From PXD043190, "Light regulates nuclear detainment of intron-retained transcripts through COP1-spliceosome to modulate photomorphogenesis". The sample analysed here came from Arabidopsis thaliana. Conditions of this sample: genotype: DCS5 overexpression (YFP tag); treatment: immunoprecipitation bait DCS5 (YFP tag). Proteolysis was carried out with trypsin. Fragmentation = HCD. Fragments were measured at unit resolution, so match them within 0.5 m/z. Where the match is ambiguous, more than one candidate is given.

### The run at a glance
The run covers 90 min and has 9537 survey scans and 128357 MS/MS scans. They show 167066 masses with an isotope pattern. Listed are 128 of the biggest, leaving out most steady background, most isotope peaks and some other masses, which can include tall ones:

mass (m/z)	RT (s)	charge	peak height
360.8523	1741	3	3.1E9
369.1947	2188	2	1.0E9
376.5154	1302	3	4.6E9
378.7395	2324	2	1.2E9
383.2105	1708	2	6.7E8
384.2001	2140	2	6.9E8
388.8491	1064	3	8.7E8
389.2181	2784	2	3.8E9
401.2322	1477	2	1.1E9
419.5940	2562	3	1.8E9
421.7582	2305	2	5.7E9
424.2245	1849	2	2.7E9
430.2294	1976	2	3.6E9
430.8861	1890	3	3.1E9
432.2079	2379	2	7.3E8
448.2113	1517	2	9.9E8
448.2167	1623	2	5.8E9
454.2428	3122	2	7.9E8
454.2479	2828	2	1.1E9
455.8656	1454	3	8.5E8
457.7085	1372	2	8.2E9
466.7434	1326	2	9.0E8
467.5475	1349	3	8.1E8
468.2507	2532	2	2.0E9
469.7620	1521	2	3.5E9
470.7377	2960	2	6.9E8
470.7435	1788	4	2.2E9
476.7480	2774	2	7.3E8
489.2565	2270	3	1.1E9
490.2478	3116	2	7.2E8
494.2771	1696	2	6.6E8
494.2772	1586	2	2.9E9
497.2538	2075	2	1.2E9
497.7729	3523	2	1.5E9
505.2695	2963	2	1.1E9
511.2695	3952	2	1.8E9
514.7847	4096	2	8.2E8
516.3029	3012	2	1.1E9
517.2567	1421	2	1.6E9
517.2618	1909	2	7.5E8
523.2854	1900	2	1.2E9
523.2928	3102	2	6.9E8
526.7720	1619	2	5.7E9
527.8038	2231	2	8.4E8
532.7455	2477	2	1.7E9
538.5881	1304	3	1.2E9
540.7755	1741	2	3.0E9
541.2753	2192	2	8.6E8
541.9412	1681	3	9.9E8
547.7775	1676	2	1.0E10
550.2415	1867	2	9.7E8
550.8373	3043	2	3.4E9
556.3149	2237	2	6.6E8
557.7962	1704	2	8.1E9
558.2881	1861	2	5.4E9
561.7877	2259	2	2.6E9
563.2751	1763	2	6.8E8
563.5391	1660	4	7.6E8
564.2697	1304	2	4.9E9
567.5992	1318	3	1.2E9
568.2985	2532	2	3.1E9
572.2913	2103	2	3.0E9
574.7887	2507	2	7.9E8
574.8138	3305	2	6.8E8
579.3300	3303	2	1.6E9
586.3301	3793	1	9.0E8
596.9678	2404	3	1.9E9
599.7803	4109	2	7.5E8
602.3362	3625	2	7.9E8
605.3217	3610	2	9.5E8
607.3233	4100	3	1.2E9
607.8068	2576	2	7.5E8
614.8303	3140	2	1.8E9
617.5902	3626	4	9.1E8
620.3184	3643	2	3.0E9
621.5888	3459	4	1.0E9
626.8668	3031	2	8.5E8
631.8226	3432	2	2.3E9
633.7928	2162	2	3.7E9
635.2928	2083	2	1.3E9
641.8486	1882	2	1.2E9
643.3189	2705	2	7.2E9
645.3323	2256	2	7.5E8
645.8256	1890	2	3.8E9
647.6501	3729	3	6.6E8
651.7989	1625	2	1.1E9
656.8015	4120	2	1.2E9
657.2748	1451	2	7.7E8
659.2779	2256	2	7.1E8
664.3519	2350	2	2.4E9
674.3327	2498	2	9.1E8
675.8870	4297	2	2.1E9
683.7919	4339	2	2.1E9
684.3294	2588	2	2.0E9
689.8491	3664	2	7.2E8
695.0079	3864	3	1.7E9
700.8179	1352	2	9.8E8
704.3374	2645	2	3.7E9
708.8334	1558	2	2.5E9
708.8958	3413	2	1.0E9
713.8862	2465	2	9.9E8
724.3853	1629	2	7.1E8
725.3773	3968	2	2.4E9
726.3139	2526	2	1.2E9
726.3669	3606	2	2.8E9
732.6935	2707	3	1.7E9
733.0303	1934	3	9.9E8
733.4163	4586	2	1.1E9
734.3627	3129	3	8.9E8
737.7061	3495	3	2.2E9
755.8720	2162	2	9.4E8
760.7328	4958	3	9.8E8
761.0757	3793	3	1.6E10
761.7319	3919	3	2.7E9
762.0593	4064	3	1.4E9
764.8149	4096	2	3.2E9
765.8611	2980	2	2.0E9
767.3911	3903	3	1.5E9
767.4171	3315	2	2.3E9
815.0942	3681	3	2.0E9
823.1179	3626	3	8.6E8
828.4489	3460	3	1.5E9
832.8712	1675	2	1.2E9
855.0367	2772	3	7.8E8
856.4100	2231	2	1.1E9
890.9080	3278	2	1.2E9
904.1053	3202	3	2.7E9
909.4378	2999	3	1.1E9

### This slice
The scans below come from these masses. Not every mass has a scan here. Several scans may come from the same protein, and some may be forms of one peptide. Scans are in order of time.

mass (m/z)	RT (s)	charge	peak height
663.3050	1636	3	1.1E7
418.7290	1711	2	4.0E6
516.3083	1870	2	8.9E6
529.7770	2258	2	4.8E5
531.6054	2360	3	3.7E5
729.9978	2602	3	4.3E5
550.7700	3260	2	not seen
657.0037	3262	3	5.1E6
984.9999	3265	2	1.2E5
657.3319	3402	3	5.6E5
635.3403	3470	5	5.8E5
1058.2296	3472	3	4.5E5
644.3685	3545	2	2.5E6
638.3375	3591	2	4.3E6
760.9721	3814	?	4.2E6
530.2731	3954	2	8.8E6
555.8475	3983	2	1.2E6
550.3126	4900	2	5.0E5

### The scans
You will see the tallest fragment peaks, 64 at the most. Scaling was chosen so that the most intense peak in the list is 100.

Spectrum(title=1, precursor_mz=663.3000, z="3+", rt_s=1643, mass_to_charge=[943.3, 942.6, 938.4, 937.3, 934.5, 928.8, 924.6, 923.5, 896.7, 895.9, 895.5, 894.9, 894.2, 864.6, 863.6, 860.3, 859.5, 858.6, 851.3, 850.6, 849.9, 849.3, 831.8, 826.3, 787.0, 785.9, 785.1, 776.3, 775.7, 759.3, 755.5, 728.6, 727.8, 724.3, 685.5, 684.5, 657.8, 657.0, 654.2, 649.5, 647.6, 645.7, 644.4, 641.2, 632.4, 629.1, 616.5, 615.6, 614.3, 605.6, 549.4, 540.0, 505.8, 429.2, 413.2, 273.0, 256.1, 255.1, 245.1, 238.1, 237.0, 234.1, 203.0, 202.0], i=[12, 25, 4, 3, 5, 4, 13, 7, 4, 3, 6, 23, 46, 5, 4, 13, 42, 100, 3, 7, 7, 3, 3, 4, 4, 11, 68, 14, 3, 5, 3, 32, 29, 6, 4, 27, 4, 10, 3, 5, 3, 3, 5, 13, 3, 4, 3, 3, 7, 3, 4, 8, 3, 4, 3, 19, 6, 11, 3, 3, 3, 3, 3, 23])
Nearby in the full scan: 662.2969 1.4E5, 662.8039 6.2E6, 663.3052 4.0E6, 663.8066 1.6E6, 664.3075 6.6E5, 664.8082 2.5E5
Fragment matches: y7 826.3 | y8 +P 923.5 | y9++ +R 540.0 | y11++ +SN 641.2 | y12++ +S 684.5 | y13++ +S 727.8 | y14++ +N 785.1 | y15++ +F 858.6 | y16++ +A 894.2 | b2 +NS 202.0 | b3 +A 273.0 | b15++ 785.9 | b3-H2O 255.1 | a3 245.1
Top candidate: NSAFNSSSNRPAYSSQDR (0.99)
From: Villin-2 (VLN2, O81644)

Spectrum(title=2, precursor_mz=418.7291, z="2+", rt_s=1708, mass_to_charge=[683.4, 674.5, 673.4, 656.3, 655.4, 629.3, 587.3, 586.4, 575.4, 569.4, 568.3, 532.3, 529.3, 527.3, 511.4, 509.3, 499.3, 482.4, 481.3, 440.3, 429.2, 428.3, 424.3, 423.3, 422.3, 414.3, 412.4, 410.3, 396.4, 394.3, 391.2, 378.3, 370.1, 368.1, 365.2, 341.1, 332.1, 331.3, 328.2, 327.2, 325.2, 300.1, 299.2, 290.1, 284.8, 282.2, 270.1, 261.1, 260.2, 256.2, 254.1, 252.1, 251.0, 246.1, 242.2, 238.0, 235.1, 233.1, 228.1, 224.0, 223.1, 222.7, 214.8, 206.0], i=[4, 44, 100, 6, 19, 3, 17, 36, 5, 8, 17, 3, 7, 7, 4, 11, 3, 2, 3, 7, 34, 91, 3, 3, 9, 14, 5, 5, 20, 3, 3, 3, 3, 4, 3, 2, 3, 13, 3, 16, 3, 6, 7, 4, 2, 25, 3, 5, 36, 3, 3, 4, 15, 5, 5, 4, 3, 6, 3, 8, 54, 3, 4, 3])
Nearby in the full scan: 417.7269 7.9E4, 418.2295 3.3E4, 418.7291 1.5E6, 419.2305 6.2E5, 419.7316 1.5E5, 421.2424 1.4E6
Fragment matches: y2 +LK 260.2 | y3 +A 331.3 | y4 +P 428.3 | y5 +T 529.3 | y6 +G 586.4 | y7 +S 673.4 | b2 +YS 251.0 | y2-H2O 242.2 | y6-H2O 568.3 | y7-H2O 655.4 | b2-H2O 233.1 | b3-H2O 290.1 | b4-H2O 391.2 | a2 223.1 | y4 isotope 429.2 | y6-H2O isotope 569.4 | y6 isotope 587.3 | y7 isotope 674.5
Top candidate: YSGTPALK (0.99)
From: Phosphoinositide phosphatase SAC7 (SAC7, Q9C5G5) (or a close relative)

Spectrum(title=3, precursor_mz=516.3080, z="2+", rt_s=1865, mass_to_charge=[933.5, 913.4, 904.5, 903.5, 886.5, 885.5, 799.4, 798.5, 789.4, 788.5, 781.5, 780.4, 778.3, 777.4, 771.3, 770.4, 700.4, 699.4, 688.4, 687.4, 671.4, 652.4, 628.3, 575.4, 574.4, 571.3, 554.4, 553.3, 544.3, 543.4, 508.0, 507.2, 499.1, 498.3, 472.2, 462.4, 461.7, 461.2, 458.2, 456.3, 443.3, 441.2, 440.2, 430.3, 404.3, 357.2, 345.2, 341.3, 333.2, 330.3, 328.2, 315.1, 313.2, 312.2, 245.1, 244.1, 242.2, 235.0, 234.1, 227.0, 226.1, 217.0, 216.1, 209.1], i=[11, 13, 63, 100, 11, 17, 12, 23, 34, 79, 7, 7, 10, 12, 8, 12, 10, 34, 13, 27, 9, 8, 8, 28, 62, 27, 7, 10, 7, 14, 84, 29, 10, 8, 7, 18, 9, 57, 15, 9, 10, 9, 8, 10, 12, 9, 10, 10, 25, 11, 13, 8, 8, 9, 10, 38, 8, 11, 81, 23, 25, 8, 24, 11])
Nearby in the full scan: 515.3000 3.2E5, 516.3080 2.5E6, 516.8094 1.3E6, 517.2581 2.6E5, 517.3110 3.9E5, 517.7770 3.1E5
Fragment matches: y2 +SK 234.1 | y3 +V 333.2 | y4 +A 404.3 | y5 +G 461.2 | y6 +I 574.4 | y7 +I 687.4 | y8 +T 788.5 | y9 +D 903.5 | b2 +KD 244.1 | b3 +T 345.2 | b4 +I 458.2 | b5 +I 571.3 | b6 +G 628.3 | b7 +A 699.4 | b8 +V 798.5 | b9 +S 885.5 | y3-H2O 315.1 | b2-H2O 226.1 | b3-NH3 328.2 | b4-H2O 440.2 | b4-NH3 441.2 | b5-H2O 553.3 | b8-H2O 780.4 | a4 430.3 | a2 or y2-H2O 216.1 | prec-H2O++ 507.2 | y6 isotope 575.4 | y7 isotope 688.4 | b7 isotope 700.4 | y8 isotope 789.4 | b8 isotope 799.4 | y9 isotope 904.5
Top candidate: KDTIIGAVSK (0.99)
From: Thioredoxin M1, chloroplastic (At1g03680, O48737)

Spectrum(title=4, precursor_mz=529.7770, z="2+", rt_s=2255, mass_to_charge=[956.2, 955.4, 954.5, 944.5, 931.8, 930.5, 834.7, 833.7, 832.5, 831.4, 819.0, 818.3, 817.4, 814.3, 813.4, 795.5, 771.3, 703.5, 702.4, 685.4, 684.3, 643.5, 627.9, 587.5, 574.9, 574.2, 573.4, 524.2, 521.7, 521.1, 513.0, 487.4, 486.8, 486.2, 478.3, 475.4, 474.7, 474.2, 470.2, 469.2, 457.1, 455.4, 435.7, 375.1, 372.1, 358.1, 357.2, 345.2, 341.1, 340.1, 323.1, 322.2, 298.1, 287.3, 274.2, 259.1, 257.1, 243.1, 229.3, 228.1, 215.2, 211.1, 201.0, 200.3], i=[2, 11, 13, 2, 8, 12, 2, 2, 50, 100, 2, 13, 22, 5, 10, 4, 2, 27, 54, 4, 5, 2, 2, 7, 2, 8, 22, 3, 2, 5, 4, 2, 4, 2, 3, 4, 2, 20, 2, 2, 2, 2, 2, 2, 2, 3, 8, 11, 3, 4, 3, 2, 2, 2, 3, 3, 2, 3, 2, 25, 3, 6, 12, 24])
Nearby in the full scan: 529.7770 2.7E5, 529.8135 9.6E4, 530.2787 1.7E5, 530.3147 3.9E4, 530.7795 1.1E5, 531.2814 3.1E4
Fragment matches: y2 +VR 274.2 | y3 +A 345.2 | y4 +E 474.2 | y5 +V 573.4 | y5++ 287.3 | y6 +E 702.4 | y7 +E 831.4 | y8 +L 944.5 | b2 +NL 228.1 | b3 +E 357.2 | b4 +E 486.2 | y4-NH3 457.1 | y6-H2O 684.3 | y7-H2O 813.4 | b2-NH3 211.1 | b3-NH3 340.1 | b4-NH3 469.2 | b3 isotope 358.1 | y5 isotope 574.2 | y6 isotope 703.5 | y7 isotope 832.5
Top candidate: NLEEVEAVR (0.99)
From: Glutathione S-transferase U1 (GSTU1, Q9ZW30)

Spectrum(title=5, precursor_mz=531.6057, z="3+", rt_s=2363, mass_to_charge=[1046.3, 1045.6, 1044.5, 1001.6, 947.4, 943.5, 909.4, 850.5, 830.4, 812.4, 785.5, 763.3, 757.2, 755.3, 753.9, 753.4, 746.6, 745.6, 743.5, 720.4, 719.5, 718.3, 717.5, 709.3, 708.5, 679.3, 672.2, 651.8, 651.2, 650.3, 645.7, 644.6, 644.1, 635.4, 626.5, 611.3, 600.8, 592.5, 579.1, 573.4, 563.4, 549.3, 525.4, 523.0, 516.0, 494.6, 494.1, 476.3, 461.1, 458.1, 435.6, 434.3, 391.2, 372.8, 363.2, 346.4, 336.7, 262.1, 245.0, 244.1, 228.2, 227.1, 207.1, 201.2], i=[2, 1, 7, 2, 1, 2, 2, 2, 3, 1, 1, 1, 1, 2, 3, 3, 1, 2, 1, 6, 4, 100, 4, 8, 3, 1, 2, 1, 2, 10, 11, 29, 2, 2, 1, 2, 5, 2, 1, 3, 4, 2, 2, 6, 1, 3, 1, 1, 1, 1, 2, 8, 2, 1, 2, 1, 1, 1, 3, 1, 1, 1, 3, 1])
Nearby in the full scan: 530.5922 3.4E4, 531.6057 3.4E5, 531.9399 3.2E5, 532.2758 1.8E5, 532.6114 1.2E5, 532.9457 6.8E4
Fragment matches: y4 434.3 | y6 +SE 650.3 | y10 1044.5 | y10++ 523.0 | y11++ +R 600.8 | y12++ +S 644.6 | y13++ +F 718.3 | y14++ +A 753.4 | b5 549.3 | b8 +PPS 830.4 | y2-NH3 245.0 | y12-H2O++ 635.4 | y6 isotope 651.2 | y10 isotope 1045.6
Top candidate: SAFSRPPSLSEATSR (0.99)
From: PRA1 family protein B6 (PRA1B6, Q9LYQ4)

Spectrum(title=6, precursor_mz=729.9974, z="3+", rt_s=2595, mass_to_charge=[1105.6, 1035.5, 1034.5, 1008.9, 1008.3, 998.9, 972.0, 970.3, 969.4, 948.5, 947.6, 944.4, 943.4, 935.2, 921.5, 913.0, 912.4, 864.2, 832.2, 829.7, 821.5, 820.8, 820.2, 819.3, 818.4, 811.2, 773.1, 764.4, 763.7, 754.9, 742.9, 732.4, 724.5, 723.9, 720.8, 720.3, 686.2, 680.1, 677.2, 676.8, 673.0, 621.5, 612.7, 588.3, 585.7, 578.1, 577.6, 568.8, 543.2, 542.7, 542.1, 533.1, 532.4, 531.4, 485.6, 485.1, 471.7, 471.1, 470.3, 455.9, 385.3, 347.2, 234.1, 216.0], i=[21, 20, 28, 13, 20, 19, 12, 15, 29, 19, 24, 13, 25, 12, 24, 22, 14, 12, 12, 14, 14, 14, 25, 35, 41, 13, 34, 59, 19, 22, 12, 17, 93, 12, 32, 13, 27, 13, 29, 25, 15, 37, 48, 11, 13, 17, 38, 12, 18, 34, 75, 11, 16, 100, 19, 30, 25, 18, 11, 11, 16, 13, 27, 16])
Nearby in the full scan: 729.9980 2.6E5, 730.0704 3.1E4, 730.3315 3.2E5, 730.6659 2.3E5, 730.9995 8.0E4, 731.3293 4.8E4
Fragment matches: y2 +SK 234.1 | y3 +L 347.2 | y5 +PS 531.4 | y8 +SSL 818.4 | y9 +E 947.6 | y10 +S 1034.5 | y11 +A 1105.6 | y17++ 943.4 | y18++ +E 1008.3 | b6 832.2 | b7 +H 969.4 | b8++ +N 542.1 | b9++ +A 577.6 | b10++ +S 621.5 | b13++ +ESS 773.1 | b14++ +L 829.7 | b16++ +PS 921.5 | b9-H2O++ 568.8 | y5 isotope 532.4 | b7 isotope 970.3 | y10 isotope 1035.5
Top candidate: [Acetyl]-MEEERDHNASESSLPSLSK (0.99)
From: Probable flavonol synthase 5 (FLS5, Q9FFQ4)

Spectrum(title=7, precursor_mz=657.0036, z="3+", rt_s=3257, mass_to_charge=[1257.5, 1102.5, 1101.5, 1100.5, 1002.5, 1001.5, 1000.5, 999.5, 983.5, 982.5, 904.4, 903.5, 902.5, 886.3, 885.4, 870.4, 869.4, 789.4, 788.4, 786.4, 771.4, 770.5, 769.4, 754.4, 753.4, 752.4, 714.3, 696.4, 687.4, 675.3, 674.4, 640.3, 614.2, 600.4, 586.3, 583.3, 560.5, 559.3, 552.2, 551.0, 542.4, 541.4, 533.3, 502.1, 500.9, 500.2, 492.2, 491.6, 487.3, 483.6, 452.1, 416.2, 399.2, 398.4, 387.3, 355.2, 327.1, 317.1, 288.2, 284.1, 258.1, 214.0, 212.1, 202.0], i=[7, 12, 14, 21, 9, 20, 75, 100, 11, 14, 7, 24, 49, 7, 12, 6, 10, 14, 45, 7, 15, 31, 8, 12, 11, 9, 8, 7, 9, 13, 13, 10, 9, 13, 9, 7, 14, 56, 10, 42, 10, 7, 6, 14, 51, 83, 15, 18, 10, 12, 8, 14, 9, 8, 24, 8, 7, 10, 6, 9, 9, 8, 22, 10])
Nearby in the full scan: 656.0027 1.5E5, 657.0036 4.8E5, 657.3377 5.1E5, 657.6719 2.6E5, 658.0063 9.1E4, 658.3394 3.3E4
Fragment matches: y2 +IR 288.2 | y3 +V 387.3 | y5 +GD 559.3 | y6 +D 674.4 | y7 +N 788.4 | y8 +N 902.5 | y9 +P 999.5 | y9++ 500.2 | y10 +T 1100.5 | y10++ 551.0 | y15++ 786.4 | b3 +AIV 284.1 | b4 +N 398.4 | b8 770.5 | y5-H2O 541.4 | y8-NH3 885.4 | y9-NH3 982.5 | b6-NH3 583.3 | b7-NH3 696.4 | b8-H2O 752.4 | b8-NH3 753.4 | b6 or y11++ 600.4 | y5 isotope 560.5 | y7 isotope 789.4 | y8-NH3 isotope 886.3 | y8 isotope 903.5 | y9-NH3 isotope 983.5 | y9 isotope 1000.5 | y10 isotope 1101.5
Top candidate: AIVNSDLGVTPNNDGDVIR (0.99)
From: Ribosome-recycling factor, chloroplastic (RRF, Q9M1X0)

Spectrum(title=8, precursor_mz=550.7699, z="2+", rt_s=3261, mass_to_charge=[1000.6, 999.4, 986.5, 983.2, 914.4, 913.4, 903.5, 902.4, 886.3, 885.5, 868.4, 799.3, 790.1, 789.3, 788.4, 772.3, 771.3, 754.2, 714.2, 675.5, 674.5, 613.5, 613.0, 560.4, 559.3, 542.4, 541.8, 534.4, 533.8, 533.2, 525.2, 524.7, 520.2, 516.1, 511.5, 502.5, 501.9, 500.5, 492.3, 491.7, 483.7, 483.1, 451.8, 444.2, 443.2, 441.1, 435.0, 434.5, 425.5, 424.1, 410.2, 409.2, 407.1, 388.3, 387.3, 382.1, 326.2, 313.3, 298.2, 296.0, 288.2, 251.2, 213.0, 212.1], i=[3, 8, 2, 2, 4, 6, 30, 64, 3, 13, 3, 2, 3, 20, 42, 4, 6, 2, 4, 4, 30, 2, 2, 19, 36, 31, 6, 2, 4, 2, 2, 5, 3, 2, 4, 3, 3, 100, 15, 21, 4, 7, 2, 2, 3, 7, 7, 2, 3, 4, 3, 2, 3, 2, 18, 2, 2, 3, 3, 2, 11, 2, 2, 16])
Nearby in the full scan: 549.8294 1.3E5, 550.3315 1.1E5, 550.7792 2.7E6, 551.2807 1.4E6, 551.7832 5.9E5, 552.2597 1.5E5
Relative to scan 7, the neutral mass is about 868.46 Da lighter. Recurring here: scan 7's y2, y3, y5, y6, y7, y8, y9 and y9++.
Fragment matches: y2 +IR 288.2 | y3 +V 387.3 | y5 +GD 559.3 | y6 +D 674.5 | y7 +N 788.4 | y8 +N 902.4 | y9 +P 999.4 | y9++ 500.5 | b3 +TPN 313.3 | b7 714.2 | y7-NH3 771.3 | y8-NH3 885.5 | b4-H2O 409.2 | b4-NH3 410.2 | b5-NH3 525.2 | prec-H2O++ 541.8 | y3 isotope 388.3 | y6 isotope 675.5 | y7-NH3 isotope 772.3 | y7 isotope 789.3 | y8-NH3 isotope 886.3 | y8 isotope 903.5
Top candidate: TPNNDGDVIR (0.99)
From: Ribosome-recycling factor, chloroplastic (RRF, Q9M1X0)

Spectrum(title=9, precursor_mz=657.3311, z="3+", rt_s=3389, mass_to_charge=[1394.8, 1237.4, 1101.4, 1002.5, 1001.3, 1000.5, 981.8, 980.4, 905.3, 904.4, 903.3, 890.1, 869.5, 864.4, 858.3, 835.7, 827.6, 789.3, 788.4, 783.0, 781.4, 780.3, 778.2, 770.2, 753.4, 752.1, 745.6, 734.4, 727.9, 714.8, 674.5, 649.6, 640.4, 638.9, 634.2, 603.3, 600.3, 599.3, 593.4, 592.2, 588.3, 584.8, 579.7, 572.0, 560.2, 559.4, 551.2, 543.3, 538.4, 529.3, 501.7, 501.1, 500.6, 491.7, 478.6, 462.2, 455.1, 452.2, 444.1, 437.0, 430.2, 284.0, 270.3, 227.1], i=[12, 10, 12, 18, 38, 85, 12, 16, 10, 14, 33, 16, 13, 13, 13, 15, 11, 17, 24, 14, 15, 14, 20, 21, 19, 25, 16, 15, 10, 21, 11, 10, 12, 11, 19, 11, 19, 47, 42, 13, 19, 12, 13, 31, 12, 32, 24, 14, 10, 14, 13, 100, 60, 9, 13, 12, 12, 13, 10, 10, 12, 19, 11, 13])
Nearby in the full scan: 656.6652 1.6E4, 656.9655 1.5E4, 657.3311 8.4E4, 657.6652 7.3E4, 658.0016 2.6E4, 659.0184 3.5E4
Against scan 7, the neutral mass is about 0.98 Da heavier. Shared peaks include scan 7's b3, y5, y6, y7 and y10++.
Fragment matches: y5 559.4 | y6 +D 674.5 | y7 +N 788.4 | y8 +N[Deamidated] 903.3 | y8++ 452.2 | y9 +P 1000.5 | y9++ 501.1 | y10 +T 1101.4 | y10++ 551.2 | b3 +AIV 284.0 | b9 869.5 | y2-H2O 270.3 | b8-NH3 753.4 | b8 or y7-H2O 770.2 | y5 isotope 560.2 | y8 isotope 904.4 | y9 isotope 1001.3
Top candidate: AIVNSDLGVTPN[Deamidated]NDGDVIR (0.60); AIVNSDLGVTPNN[Deamidated]DGDVIR (0.35)
Same sequence; the site is what is uncertain.
From: Ribosome-recycling factor, chloroplastic (RRF, Q9M1X0)

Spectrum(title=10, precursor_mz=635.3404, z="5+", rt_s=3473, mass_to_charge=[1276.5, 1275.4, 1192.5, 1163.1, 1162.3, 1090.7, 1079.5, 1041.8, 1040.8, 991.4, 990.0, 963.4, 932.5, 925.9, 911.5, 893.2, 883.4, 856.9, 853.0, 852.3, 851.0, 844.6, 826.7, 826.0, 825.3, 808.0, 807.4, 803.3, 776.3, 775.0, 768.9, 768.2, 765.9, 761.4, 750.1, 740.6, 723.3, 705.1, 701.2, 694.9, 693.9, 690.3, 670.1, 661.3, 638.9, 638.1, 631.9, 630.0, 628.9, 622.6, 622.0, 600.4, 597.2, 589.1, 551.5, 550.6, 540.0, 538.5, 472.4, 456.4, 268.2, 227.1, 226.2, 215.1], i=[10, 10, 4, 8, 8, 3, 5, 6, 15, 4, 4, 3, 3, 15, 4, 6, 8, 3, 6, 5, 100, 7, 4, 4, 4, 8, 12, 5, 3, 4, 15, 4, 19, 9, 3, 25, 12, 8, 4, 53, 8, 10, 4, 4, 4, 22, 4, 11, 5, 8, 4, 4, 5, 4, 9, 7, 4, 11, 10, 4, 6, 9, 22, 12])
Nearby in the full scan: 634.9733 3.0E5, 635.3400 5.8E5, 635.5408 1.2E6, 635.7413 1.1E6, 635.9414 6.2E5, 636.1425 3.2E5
Fragment matches: y13++ 768.9 | y16++ +VDL 932.5 | y18++ +TD 1040.8 | y21++ +GSV 1162.3 | y23++ +PE 1275.4 | y25+++ +PK 925.9 | b2 +LT 215.1 | b24+++ 851.0 | b3-H2O 268.2
Top candidate: LTAIPKPEGSVTDVDLKDVNRDSVEYLAK (0.99)
From: Probable desiccation-related protein LEA14 (LEA14, O03983)

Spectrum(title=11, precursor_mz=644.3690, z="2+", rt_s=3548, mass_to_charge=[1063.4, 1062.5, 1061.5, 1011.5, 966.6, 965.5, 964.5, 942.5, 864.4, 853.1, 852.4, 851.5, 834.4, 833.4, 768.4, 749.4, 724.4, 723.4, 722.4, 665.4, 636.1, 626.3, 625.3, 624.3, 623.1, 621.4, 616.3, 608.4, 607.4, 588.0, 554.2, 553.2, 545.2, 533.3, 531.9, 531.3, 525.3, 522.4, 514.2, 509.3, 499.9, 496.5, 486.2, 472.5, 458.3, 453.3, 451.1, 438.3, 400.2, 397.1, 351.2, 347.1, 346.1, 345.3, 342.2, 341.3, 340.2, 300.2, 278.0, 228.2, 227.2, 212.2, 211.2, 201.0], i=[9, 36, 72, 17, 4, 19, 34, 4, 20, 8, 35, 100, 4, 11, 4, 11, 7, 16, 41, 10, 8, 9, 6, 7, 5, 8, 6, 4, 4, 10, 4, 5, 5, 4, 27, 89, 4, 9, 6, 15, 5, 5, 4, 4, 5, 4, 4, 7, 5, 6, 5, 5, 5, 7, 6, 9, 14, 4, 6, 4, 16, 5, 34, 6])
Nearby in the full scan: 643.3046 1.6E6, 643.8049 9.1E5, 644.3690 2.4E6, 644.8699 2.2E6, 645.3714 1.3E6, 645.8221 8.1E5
Fragment matches: y3 +GFK 351.2 | y4 +S 438.3 | y5 +A 509.3 | y6 +V 608.4 | y7 +G 665.4 | y8 +G 722.4 | y9 +E 851.5 | y10 +L 964.5 | y11 +P 1061.5 | y11++ 531.3 | y12++ +I 588.0 | b2 +II 227.2 | y9-H2O 833.4 | y11-H2O++ 522.4 | y8 isotope 723.4 | y9 isotope 852.4 | y10 isotope 965.5 | y11 isotope 1062.5
Top candidate: IIPLEGGVASGFK (0.99)
From: Villin-2 (VLN2, O81644) (or a close relative)

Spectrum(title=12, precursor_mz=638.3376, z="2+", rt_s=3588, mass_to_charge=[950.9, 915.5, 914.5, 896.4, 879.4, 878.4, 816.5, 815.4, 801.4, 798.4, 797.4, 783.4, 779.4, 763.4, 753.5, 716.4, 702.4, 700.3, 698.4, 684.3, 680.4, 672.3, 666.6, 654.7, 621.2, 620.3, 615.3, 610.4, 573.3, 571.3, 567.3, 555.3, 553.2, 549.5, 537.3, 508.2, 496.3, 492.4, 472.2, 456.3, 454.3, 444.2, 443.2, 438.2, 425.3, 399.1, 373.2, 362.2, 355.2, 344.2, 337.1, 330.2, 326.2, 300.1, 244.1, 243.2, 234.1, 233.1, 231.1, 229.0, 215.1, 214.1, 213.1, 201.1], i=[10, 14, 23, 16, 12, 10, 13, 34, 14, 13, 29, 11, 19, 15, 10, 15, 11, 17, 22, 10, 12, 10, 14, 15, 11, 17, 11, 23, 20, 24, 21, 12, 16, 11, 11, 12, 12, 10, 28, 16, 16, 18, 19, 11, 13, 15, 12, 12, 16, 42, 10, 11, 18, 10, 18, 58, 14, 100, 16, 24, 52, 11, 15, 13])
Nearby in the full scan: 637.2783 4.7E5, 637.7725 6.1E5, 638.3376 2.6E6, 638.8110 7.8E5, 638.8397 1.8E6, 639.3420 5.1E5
Fragment matches: y2 +TI 233.1 | y3 +E 362.2 | b2 +IE 243.2 | b3 +T 344.2 | b6 +PSS 615.3 | b7 +T 716.4 | b8 +V 815.4 | b9 +V 914.5 | b3-H2O 326.2 | b7-H2O 698.4 | b8-H2O 797.4 | b9-H2O 896.4 | a2 215.1 | b8-H2O isotope 798.4 | b8 isotope 816.5 | b9 isotope 915.5
Top candidate: IETPSSTVVETI (0.99)
From: Probable plastid-lipid-associated protein 13, chloroplastic (PAP13, Q8S9M1)

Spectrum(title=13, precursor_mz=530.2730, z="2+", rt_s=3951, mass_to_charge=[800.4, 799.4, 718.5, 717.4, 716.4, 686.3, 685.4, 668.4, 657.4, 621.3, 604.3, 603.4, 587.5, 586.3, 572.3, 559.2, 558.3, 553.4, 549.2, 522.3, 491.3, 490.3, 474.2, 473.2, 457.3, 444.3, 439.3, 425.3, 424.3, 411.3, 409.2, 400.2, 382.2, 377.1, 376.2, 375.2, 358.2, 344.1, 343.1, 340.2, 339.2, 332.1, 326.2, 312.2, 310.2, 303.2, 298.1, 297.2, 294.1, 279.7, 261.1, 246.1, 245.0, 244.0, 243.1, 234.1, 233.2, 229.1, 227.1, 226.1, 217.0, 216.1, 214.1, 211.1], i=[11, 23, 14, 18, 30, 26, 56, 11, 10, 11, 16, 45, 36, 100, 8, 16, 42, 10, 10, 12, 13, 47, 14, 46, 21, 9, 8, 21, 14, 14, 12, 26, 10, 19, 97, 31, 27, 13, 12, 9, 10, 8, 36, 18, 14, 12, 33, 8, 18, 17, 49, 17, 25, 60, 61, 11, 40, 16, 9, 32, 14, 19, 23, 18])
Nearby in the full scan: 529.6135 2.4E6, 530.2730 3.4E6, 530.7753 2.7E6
Fragment matches: y3 +NEL 375.2 | y4 +V 474.2 | b3 +M[Oxidation]ID 376.2 | b4 +P 473.2 | b5 +I 586.3 | b6 +V 685.4 | y4-NH3 457.3 | a2 233.2 | y2 or b2 261.1 | y3-NH3 or b3-H2O 358.2 | y7 or b7 799.4 | b3 isotope 377.1 | b6 isotope 686.3
Top candidate: M[Oxidation]IDPIVNEL (0.99)
From: Thioredoxin M1, chloroplastic (At1g03680, O48737)

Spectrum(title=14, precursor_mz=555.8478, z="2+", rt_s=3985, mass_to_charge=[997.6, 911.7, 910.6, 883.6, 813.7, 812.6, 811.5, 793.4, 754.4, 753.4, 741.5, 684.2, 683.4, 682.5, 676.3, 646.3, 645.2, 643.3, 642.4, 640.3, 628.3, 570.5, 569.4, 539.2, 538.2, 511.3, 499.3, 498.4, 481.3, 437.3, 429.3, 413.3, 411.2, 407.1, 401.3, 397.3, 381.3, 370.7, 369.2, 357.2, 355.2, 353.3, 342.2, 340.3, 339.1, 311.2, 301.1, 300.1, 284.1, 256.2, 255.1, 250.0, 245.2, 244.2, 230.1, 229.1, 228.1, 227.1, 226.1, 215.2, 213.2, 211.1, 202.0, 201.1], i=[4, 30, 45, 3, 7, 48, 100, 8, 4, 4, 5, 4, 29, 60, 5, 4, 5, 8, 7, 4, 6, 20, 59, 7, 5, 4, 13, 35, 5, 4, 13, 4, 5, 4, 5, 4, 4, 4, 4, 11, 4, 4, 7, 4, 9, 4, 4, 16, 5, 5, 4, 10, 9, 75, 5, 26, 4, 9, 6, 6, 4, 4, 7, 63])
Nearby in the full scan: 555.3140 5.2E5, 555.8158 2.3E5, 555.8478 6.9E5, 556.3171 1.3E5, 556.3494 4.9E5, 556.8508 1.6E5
Fragment matches: y4 498.4 | y5 +A 569.4 | y6 +I 682.5 | y7 +E 811.5 | y8 +V 910.6 | b2 +SL 201.1 | b3 +V 300.1 | b4 +E 429.3 | b4-H2O 411.2 | y4 isotope 499.3 | y5 isotope 570.5 | y6 isotope 683.4 | y7 isotope 812.6 | y8 isotope 911.7
Top candidate: SLVEIAPILR (0.99)
From: Callose synthase 3 (CALS3, Q9LXT9) (or a close relative)

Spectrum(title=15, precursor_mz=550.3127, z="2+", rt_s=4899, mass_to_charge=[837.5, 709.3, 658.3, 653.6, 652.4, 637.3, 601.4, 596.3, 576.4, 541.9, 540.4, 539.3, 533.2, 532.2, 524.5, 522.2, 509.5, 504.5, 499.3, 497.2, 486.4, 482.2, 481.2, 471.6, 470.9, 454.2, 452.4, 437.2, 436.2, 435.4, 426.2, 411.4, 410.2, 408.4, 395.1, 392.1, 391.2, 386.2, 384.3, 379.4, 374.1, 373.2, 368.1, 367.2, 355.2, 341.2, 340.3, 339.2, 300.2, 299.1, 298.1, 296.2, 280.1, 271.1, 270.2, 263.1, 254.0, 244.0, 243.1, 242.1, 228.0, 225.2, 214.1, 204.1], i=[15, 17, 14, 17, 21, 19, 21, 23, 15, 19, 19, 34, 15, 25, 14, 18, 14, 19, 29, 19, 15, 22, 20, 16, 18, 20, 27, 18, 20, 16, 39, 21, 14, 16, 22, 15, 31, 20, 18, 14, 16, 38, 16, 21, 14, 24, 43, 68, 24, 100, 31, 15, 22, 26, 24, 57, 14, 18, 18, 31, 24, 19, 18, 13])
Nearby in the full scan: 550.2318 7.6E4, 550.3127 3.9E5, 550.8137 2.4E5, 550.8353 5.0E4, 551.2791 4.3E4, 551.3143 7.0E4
Fragment matches: y2 +LM 263.1 | y3 +Q 391.2 | y5 +PI 601.4 | b3 +ANI 299.1 | b5 +LS 499.3 | b6 +P 596.3 | b7 +I 709.3 | b8 +Q 837.5 | y3-H2O 373.2 | b5-NH3 482.2 | a3 271.1 | a4 384.3
Top candidate: ANILSPIQLM (0.95)
From: AP-4 complex subunit sigma (At2g19790, O82201)

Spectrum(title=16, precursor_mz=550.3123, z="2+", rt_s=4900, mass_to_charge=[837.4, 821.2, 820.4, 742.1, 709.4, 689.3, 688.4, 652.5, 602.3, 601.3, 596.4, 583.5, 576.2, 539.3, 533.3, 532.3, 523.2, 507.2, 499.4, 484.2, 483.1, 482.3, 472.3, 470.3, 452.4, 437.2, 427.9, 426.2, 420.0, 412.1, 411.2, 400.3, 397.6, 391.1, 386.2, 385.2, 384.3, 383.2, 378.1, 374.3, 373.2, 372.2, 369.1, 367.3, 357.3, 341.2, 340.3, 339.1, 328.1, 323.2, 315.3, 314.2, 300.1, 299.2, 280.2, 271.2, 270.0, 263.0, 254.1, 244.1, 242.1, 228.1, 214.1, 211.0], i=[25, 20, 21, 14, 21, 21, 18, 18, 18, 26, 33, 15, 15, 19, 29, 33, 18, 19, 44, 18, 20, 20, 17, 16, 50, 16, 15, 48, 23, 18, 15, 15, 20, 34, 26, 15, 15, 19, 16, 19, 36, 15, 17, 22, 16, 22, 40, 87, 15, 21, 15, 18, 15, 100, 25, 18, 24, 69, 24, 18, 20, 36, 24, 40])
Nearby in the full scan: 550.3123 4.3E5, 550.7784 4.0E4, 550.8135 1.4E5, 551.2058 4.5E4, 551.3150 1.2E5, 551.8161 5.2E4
The same precursor as scan 15 and at about the same time. Recurring here: scan 15's b3, b5, b6, b7, b8, y2, y3 and y5.
Fragment matches: y2 +LM 263.0 | y3 +Q 391.1 | y5 +PI 601.3 | y6 +S 688.4 | b3 +ANI 299.2 | b4 +L 412.1 | b5 +S 499.4 | b6 +P 596.4 | b7 +I 709.4 | b8 +Q 837.4 | y3-H2O 373.2 | b5-NH3 482.3 | b8-NH3 820.4
Top candidate: ANILSPIQLM (0.99)
From: AP-4 complex subunit sigma (At2g19790, O82201)

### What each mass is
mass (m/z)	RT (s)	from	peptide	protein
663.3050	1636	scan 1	NSAFNSSSNRPAYSSQDR	VLN2
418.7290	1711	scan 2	YSGTPALK	SAC7 (or a close relative)
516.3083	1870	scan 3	KDTIIGAVSK	At1g03680
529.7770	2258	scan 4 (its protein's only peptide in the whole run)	NLEEVEAVR	GSTU1 (rests on one peptide)
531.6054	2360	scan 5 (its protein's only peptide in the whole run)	SAFSRPPSLSEATSR	PRA1B6 (rests on one peptide)
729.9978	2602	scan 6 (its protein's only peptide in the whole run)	[Acetyl]-MEEERDHNASESSLPSLSK	FLS5 (rests on one peptide)
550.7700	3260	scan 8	TPNNDGDVIR	RRF
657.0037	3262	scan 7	AIVNSDLGVTPNNDGDVIR	RRF
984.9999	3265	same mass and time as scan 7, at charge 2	AIVNSDLGVTPNNDGDVIR	RRF
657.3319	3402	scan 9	AIVNSDLGVTPN[Deamidated]NDGDVIR (site uncertain)	RRF
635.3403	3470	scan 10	LTAIPKPEGSVTDVDLKDVNRDSVEYLAK	LEA14
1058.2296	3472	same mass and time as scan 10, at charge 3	LTAIPKPEGSVTDVDLKDVNRDSVEYLAK	LEA14
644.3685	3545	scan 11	IIPLEGGVASGFK	VLN2 (or a close relative)
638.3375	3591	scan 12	IETPSSTVVETI	PAP13
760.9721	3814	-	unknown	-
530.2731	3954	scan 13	M[Oxidation]IDPIVNEL	At1g03680
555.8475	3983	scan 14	SLVEIAPILR	CALS3 (or a close relative)
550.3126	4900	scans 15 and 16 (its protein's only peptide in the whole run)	ANILSPIQLM	At2g19790 (rests on one peptide)

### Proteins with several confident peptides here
- Scans 1 and 11: 2 peptides of Villin-2 (VLN2, O81644). These scans cover residues 116-128 and 765-782 of its 976 residues. 1 of the peptides could also come from a close relative.
- Scans 3 and 13: 2 peptides of Thioredoxin M1, chloroplastic (At1g03680, O48737). These scans cover residues 109-117 and 159-168 of its 179 residues.
- Scans 7, 8 and 9: 2 peptides of Ribosome-recycling factor, chloroplastic (RRF, Q9M1X0). These scans cover residues 171-189 of its 275 residues.